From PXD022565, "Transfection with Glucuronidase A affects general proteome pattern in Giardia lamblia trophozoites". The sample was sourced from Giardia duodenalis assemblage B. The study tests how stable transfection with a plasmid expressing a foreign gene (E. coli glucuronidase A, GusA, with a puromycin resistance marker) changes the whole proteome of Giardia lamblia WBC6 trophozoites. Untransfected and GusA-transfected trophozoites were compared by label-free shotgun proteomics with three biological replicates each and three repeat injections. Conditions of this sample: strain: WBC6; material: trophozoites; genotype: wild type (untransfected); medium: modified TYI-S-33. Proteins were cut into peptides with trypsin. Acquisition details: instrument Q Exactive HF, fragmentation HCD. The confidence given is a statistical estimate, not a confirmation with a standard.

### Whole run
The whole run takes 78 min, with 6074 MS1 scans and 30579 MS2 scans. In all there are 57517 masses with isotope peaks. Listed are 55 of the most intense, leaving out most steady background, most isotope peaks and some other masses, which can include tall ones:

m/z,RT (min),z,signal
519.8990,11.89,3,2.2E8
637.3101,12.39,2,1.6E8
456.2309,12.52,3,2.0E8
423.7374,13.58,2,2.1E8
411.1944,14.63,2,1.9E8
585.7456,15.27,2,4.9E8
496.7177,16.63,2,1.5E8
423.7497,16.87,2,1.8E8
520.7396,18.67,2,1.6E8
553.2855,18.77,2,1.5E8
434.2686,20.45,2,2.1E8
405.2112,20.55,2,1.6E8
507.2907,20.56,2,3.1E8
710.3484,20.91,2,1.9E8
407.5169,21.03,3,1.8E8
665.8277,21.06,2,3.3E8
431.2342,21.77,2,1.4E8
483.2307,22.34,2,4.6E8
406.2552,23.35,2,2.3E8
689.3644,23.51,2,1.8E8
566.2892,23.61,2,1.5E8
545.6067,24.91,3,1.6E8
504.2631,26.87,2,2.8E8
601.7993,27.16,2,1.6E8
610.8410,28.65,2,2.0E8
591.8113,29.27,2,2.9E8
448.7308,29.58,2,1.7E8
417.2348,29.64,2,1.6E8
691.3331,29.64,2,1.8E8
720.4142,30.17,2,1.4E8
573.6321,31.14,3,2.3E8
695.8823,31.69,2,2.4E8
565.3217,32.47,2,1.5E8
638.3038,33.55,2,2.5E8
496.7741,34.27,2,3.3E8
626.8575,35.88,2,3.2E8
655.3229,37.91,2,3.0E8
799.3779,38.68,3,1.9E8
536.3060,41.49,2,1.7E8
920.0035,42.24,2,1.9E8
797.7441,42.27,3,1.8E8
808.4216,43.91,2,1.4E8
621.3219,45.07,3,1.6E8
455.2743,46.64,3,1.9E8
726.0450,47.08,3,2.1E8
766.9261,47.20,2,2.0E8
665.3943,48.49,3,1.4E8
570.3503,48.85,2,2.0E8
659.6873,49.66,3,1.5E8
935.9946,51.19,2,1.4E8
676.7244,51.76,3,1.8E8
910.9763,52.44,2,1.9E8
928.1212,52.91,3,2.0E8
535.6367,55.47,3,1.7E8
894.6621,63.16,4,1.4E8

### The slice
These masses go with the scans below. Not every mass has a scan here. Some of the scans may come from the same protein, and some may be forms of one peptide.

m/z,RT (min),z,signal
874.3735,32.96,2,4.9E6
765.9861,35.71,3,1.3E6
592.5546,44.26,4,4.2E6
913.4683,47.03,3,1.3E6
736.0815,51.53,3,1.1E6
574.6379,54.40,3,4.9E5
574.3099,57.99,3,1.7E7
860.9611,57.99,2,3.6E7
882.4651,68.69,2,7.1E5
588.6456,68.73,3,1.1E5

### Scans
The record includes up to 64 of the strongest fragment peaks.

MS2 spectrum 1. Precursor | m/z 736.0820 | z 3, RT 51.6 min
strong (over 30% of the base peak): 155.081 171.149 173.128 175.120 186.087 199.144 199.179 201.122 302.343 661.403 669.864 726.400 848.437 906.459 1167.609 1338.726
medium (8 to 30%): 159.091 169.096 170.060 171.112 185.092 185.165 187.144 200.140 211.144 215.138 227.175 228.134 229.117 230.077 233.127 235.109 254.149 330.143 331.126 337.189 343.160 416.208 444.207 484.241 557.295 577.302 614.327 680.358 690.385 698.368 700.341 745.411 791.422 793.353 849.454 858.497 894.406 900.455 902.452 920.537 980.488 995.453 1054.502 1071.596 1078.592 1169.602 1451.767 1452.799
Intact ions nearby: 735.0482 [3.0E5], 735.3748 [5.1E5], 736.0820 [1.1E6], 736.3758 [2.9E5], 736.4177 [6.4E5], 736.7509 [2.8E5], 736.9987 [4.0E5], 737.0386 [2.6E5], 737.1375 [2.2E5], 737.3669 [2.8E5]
Peptide call: VVTDNLILPYSAMKPYIIR
Posterior probability: 90%
What each peak is: 171.149 (a2); 175.120 (y1); 199.144 (b2); 331.126 (int. TDN); 343.160 (int. DNL); 444.207 (int. TDNL); 661.403 (y5); 669.864 (y11++); 726.400 (y12++); 920.537 (y7); 1078.592 (y9); 1338.726 (y11)

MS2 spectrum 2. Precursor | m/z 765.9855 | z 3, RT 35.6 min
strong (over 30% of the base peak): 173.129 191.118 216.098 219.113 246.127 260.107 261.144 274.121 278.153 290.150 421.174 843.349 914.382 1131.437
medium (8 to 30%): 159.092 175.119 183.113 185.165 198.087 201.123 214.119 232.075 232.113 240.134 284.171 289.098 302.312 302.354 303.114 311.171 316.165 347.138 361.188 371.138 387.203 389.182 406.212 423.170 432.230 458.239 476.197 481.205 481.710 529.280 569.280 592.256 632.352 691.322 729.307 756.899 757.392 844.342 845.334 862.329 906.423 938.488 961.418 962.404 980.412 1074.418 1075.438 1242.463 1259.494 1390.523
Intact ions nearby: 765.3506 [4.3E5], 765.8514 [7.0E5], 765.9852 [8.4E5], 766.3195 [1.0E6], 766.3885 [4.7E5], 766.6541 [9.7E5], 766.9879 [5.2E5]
Peptide call: AFAAAC[+57.0215]VSQMQGC[+57.0215]ANC[+57.0215]YQMK
Posterior probability: 99%
What each peak is: 191.118 (a2); 198.087 (int. SQ-H2O); 214.119 (int. AAA); 216.098 (int. SQ); 219.113 (b2); 232.075 (int. AC[+57.0215]); 232.113 (int. C[+57.0215]V-CO); 260.107 (int. C[+57.0215]V); 278.153 (y2); 289.098 (int. GC[+57.0215]A); 290.150 (b3); 303.114 (int. AAC[+57.0215]); 347.138 (int. C[+57.0215]VS); 361.188 (b4); 389.182 (y3-NH3); 406.212 (y3); 423.170 (int. YQM); 432.230 (b5); 569.280 (y4); 592.256 (b6); 691.322 (b7); 729.307 (y5); 843.349 (y6); 844.342 (y14-NH3++); 906.423 (b9); 914.382 (y7); 1074.418 (y8); 1131.437 (y9); 1242.463 (y10-NH3); 1259.494 (y10); 1390.523 (y11)

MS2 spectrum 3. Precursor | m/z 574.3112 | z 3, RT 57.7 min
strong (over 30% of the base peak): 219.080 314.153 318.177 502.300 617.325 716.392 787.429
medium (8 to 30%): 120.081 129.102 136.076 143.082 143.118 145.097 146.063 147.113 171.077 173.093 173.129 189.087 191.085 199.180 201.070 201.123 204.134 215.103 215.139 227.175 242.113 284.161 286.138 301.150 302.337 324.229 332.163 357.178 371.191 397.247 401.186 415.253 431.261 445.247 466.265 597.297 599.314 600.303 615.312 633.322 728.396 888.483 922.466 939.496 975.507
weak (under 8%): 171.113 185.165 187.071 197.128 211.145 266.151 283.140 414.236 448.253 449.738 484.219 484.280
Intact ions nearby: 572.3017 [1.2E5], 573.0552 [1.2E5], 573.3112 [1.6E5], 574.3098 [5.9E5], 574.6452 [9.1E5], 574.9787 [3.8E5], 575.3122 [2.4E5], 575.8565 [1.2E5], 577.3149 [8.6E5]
Peptide call: MSIITSLSTAVDALNGK
Posterior probability: 99%
What each peak is: 129.102 (y1-H2O); 143.118 (int. AV-CO); 145.097 (int. TA-CO); 147.113 (y1); 171.077 (int. TS-H2O); 171.113 (int. AV); 173.093 (int. TA); 173.129 (int. SI-CO); 187.071 (int. DA); 189.087 (int. TS); 191.085 (a2); 197.128 (int. IT-H2O); 199.180 (int. II-CO); 201.070 (b2-H2O); 201.123 (int. SI); 204.134 (y2); 215.103 (int. VD); 215.139 (int. IT); 219.080 (b2); 227.175 (int. II); 286.138 (int. AVD); 301.150 (y3-NH3); 314.153 (b3-H2O); 318.177 (y3); 332.163 (b3); 357.178 (int. AVDA); 414.236 (y4-NH3); 415.253 (int. SIIT); 431.261 (y4); 445.247 (b4); 502.300 (y5); 599.314 (y6-H2O); 600.303 (y6-NH3); 615.312 (b6-H2O); 617.325 (y6); 633.322 (b6); 716.392 (y7); 728.396 (b7-H2O); 787.429 (y8); 888.483 (y9); 975.507 (y10)

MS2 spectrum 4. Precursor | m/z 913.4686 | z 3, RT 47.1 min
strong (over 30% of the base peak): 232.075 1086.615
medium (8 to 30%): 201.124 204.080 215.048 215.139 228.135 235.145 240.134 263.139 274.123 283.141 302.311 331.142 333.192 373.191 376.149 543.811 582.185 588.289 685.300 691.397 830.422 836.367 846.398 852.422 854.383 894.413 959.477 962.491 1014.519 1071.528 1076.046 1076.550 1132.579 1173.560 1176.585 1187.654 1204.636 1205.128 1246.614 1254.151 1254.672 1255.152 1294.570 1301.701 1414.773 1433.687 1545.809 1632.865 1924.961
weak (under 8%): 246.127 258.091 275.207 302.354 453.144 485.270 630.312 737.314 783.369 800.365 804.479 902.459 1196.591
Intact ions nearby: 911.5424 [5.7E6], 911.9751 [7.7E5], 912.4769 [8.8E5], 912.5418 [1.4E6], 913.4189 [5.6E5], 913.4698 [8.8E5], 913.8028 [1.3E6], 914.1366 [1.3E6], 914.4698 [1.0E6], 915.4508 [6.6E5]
Peptide call: AC[+57.0215]VGSLNIYQSMLNTPGQISETVKK
Posterior probability: 99%
What each peak is: 201.124 (int. SL); 204.080 (a2); 228.135 (int. LN); 232.075 (b2); 275.207 (y2); 283.141 (int. PGQ); 331.142 (b3); 543.811 (y10++); 588.289 (b6); 685.300 (b7-NH3); 691.397 (y6); 804.479 (y7); 962.491 (y17++); 1076.046 (y19++); 1076.550 (y19++ 13C); 1086.615 (y10); 1132.579 (y20++); 1187.654 (y11); 1204.636 (y22++); 1205.128 (y22++ 13C); 1254.151 (y23++); 1301.701 (y12); 1414.773 (y13); 1545.809 (y14); 1632.865 (y15)

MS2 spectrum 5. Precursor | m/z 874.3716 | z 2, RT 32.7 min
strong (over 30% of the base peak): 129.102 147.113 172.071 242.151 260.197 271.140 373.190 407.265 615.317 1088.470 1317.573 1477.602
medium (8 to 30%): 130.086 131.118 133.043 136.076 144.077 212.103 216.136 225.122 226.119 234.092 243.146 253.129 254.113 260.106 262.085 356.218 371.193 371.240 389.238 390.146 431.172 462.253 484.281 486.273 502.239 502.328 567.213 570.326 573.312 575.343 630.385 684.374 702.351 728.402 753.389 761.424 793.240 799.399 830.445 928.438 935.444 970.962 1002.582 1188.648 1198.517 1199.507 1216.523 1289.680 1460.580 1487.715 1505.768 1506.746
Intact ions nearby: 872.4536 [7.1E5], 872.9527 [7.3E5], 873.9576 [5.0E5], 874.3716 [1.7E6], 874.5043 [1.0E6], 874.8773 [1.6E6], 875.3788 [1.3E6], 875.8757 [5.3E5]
Peptide call: NGVC[+57.0215]TQC[+57.0215]EDNYFLK
Posterior probability: 99%
What each peak is: 129.102 (y1-H2O); 130.086 (y1-NH3); 133.043 (imm C(cam)); 136.076 (imm Y); 144.077 (a2); 147.113 (y1); 172.071 (b2); 234.092 (int. C[+57.0215]T-CO); 243.146 (a3); 253.129 (b3-H2O); 254.113 (b3-NH3); 260.106 (int. VC[+57.0215]); 260.197 (y2); 262.085 (int. C[+57.0215]T); 271.140 (b3); 390.146 (int. C[+57.0215]TQ); 407.265 (y3); 431.172 (b4); 570.326 (y4); 684.374 (y5); 799.399 (y6); 928.438 (y7); 1088.470 (y8); 1198.517 (y9-H2O); 1199.507 (y9-NH3); 1216.523 (y9); 1317.573 (y10); 1460.580 (y11-NH3); 1477.602 (y11)

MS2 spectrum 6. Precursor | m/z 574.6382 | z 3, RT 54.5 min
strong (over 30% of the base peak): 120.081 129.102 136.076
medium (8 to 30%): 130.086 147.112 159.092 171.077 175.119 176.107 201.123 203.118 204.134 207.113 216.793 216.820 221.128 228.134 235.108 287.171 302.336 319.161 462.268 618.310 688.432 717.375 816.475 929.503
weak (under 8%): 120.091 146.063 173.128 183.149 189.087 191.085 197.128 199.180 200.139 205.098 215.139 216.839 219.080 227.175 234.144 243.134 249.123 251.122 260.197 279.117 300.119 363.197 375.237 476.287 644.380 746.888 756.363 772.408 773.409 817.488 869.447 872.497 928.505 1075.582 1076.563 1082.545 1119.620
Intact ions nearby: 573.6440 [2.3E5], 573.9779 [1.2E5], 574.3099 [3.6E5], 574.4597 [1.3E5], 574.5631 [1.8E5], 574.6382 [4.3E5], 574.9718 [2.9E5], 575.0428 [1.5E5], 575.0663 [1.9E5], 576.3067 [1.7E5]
Relative to scan 3, the neutral mass is about 0.98 Da heavier. The peaks in common include that scan's b2, y1 and y2. Moved by the same mass: scan 3's y3 to 319.161, y6 to 618.310, y7 to 717.375.
Peptide call: MSIITSLSTAVDALN[+0.9840]GK
Posterior probability: 90%
What each peak is: 129.102 (y1-H2O); 130.086 (y1-NH3); 147.112 (y1); 191.085 (a2); 204.134 (y2); 219.080 (b2); 319.161 (y3); 618.310 (y6); 717.375 (y7)

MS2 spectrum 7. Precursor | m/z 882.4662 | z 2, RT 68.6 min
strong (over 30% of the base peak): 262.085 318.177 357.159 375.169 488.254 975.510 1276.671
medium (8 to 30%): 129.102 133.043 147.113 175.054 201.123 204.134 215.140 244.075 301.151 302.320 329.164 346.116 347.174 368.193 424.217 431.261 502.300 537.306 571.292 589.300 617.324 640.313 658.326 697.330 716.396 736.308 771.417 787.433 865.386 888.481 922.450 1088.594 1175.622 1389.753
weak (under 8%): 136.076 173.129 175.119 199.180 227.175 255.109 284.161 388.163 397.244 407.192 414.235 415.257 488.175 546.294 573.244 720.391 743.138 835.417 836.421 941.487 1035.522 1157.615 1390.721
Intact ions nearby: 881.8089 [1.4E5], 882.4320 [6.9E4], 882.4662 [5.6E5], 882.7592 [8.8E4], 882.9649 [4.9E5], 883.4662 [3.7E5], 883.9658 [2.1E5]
Against scan 3, the neutral mass is about 43.01 Da heavier. Shared peaks include scan 3's y3, y4, y5, y6, y7, y8, y9 and y10. Shifted by that mass: scan 3's b2 to 262.085, b3 to 375.169, b4 to 488.254.
Peptide call: [+43.0058]-MSIITSLSTAVDALNGK
Posterior probability: 85%
What each peak is: 129.102 (y1-H2O); 147.113 (y1); 173.129 (int. SI-CO); 175.054 (b1); 199.180 (int. II-CO); 201.123 (int. SI); 204.134 (y2); 215.140 (int. IT); 227.175 (int. II); 244.075 (b2-H2O); 262.085 (b2); 301.151 (y3-NH3); 318.177 (y3); 347.174 (a3); 357.159 (b3-H2O); 375.169 (b3); 414.235 (y4-NH3); 415.257 (int. SIIT); 431.261 (y4); 488.254 (b4); 502.300 (y5); 571.292 (b5-H2O); 589.300 (b5); 617.324 (y6); 658.326 (b6-H2O); 716.396 (y7); 787.433 (y8); 888.481 (y9); 975.510 (y10); 1088.594 (y11); 1157.615 (y12-H2O); 1175.622 (y12); 1276.671 (y13); 1389.753 (y14)

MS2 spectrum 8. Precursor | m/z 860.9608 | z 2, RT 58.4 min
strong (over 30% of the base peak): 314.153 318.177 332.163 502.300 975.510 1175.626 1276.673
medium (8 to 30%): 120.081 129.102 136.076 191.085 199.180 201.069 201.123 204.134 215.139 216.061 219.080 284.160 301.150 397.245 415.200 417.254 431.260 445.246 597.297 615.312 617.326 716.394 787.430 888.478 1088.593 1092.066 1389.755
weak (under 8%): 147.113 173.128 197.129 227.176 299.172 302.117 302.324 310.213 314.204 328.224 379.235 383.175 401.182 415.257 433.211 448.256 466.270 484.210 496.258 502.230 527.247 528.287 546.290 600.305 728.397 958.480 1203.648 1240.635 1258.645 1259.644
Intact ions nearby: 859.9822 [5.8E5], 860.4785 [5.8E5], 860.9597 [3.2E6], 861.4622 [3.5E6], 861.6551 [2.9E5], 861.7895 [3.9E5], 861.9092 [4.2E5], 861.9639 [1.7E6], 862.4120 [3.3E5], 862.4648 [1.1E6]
The same neutral mass as scan 3, at another charge. Shared peaks include that scan's y3, y4, y5, y6, y7, y8, y9 and y10.
Peptide call: MSIITSLSTAVDALNGK
Posterior probability: 99%
What each peak is: 129.102 (y1-H2O); 147.113 (y1); 173.128 (int. SI-CO); 191.085 (a2); 197.129 (int. IT-H2O); 199.180 (int. II-CO); 201.069 (b2-H2O); 201.123 (int. SI); 204.134 (y2); 215.139 (int. IT); 219.080 (b2); 227.176 (int. II); 299.172 (int. ALN); 301.150 (y3-NH3); 310.213 (int. IIT-H2O); 314.153 (b3-H2O); 318.177 (y3); 328.224 (int. IIT); 332.163 (b3); 415.257 (int. SIIT); 417.254 (a4); 431.260 (y4); 445.246 (b4); 502.300 (y5); 528.287 (b5-H2O); 546.290 (b5); 615.312 (b6-H2O); 617.326 (y6); 716.394 (y7); 728.397 (b7-H2O); 787.430 (y8); 888.478 (y9); 958.480 (y10-NH3); 975.510 (y10); 1088.593 (y11); 1175.626 (y12); 1259.644 (y13-NH3); 1276.673 (y13); 1389.755 (y14)

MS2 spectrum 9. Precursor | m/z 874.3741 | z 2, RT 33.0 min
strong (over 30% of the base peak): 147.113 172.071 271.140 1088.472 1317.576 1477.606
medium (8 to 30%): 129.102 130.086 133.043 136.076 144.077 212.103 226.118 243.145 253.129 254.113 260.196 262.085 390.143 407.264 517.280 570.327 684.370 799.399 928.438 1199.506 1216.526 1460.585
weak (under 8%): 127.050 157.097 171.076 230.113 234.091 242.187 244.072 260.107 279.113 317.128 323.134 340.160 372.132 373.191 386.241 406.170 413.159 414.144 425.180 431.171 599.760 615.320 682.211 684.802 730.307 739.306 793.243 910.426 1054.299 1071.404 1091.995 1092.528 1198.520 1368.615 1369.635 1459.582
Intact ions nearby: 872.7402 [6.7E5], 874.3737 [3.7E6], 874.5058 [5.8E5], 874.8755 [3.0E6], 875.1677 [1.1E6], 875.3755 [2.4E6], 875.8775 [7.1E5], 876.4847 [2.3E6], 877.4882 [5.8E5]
Same precursor as scan 5 and at about the same time. Recurring here: scan 5's y4, y5, y6, y7, y8, y9, y10 and y11.
Peptide call: NGVC[+57.0215]TQC[+57.0215]EDNYFLK
Posterior probability: 99%
What each peak is: 129.102 (y1-H2O); 130.086 (y1-NH3); 133.043 (imm C(cam)); 136.076 (imm Y); 144.077 (a2); 147.113 (y1); 157.097 (int. GV); 172.071 (b2); 212.103 (int. TQ-H2O); 230.113 (int. TQ); 234.091 (int. C[+57.0215]T-CO); 242.187 (y2-H2O); 243.145 (a3); 253.129 (b3-H2O); 254.113 (b3-NH3); 260.107 (int. VC[+57.0215]); 260.196 (y2); 262.085 (int. C[+57.0215]T); 271.140 (b3); 317.128 (int. GVC[+57.0215]); 372.132 (int. C[+57.0215]TQ-H2O); 390.143 (int. C[+57.0215]TQ); 407.264 (y3); 413.159 (b4-H2O); 414.144 (b4-NH3); 425.180 (int. NYF); 431.171 (b4); 570.327 (y4); 599.760 (y9-H2O++); 684.370 (y5); 730.307 (y11-H2O++); 739.306 (y11++); 799.399 (y6); 910.426 (y7-H2O); 928.438 (y7); 1088.472 (y8); 1198.520 (y9-H2O); 1199.506 (y9-NH3); 1216.526 (y9); 1317.576 (y10); 1460.585 (y11-NH3); 1477.606 (y11)

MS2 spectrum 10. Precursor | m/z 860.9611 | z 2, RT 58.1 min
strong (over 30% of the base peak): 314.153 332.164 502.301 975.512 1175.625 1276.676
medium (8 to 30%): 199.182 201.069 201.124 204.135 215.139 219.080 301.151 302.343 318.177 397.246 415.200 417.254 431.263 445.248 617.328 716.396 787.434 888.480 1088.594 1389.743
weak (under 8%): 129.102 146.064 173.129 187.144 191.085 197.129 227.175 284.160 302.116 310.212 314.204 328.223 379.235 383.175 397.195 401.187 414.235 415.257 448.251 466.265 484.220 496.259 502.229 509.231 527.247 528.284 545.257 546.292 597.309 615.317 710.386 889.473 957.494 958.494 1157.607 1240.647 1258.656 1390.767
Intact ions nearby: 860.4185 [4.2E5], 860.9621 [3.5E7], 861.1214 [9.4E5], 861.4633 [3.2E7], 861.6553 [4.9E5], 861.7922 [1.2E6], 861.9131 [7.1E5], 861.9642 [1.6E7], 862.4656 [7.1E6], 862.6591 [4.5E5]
The same precursor as scan 8 and at about the same time. Shared peaks include that scan's y7, y8, y9, y10, y11, y12, y13 and y14.
Peptide call: MSIITSLSTAVDALNGK
Posterior probability: 99%
What each peak is: 129.102 (y1-H2O); 173.129 (int. SI-CO); 187.144 (int. IT-CO); 191.085 (a2); 197.129 (int. IT-H2O); 199.182 (int. II-CO); 201.069 (b2-H2O); 201.124 (int. SI); 204.135 (y2); 215.139 (int. IT); 219.080 (b2); 227.175 (int. II); 301.151 (y3-NH3); 310.212 (int. IIT-H2O); 314.153 (b3-H2O); 318.177 (y3); 328.223 (int. IIT); 332.164 (b3); 414.235 (y4-NH3); 415.257 (int. SIIT); 417.254 (a4); 431.263 (y4); 445.248 (b4); 502.301 (y5); 528.284 (b5-H2O); 546.292 (b5); 615.317 (b6-H2O); 617.328 (y6); 716.396 (y7); 787.434 (y8); 888.480 (y9); 957.494 (y10-H2O); 958.494 (y10-NH3); 975.512 (y10); 1088.594 (y11); 1157.607 (y12-H2O); 1175.625 (y12); 1258.656 (y13-H2O); 1276.676 (y13); 1389.743 (y14)

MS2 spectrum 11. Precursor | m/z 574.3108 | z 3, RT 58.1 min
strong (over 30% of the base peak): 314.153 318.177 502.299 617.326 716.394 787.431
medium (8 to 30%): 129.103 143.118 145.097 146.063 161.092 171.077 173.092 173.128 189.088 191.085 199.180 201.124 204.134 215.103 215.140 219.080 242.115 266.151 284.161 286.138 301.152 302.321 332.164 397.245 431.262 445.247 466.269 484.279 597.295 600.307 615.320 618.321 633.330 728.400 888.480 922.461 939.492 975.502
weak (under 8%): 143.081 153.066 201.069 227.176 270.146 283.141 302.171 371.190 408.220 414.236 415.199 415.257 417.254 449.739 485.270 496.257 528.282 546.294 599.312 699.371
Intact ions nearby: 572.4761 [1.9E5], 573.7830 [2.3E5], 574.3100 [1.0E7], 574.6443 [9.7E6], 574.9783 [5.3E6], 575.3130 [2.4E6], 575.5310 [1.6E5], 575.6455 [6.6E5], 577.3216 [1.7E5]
The same precursor as scan 3 and at about the same time. Shared peaks include scan 3's y3, y4, y5, y6, y7, y8, y9 and y10.
Peptide call: MSIITSLSTAVDALNGK
Posterior probability: 99%
What each peak is: 129.103 (y1-H2O); 145.097 (int. TA-CO); 161.092 (int. TS-CO); 171.077 (int. TS-H2O); 173.092 (int. TA); 173.128 (int. SI-CO); 189.088 (int. TS); 191.085 (a2); 199.180 (int. II-CO); 201.069 (b2-H2O); 201.124 (int. SI); 204.134 (y2); 215.103 (int. VD); 215.140 (int. IT); 219.080 (b2); 227.176 (int. II); 284.161 (int. ITS-H2O); 286.138 (int. AVD); 301.152 (y3-NH3); 302.171 (int. ITS); 314.153 (b3-H2O); 318.177 (y3); 332.164 (b3); 414.236 (y4-NH3); 415.257 (int. SIIT); 417.254 (a4); 431.262 (y4); 445.247 (b4); 485.270 (y5-NH3); 502.299 (y5); 528.282 (b5-H2O); 546.294 (b5); 599.312 (y6-H2O); 615.320 (b6-H2O); 617.326 (y6); 633.330 (b6); 699.371 (y7-NH3); 716.394 (y7); 728.400 (b7-H2O); 787.431 (y8); 888.480 (y9); 975.502 (y10)

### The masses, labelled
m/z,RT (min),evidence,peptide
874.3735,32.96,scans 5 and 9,NGVC[+57.0215]TQC[+57.0215]EDNYFLK
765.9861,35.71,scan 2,AFAAAC[+57.0215]VSQMQGC[+57.0215]ANC[+57.0215]YQMK
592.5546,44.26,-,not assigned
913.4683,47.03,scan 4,AC[+57.0215]VGSLNIYQSMLNTPGQISETVKK
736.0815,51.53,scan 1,VVTDNLILPYSAMKPYIIR
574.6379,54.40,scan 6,MSIITSLSTAVDALN[+0.9840]GK
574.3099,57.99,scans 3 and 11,MSIITSLSTAVDALNGK
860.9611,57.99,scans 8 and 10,MSIITSLSTAVDALNGK
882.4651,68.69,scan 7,[+43.0058]-MSIITSLSTAVDALNGK
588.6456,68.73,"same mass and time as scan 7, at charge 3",[+43.0058]-MSIITSLSTAVDALNGK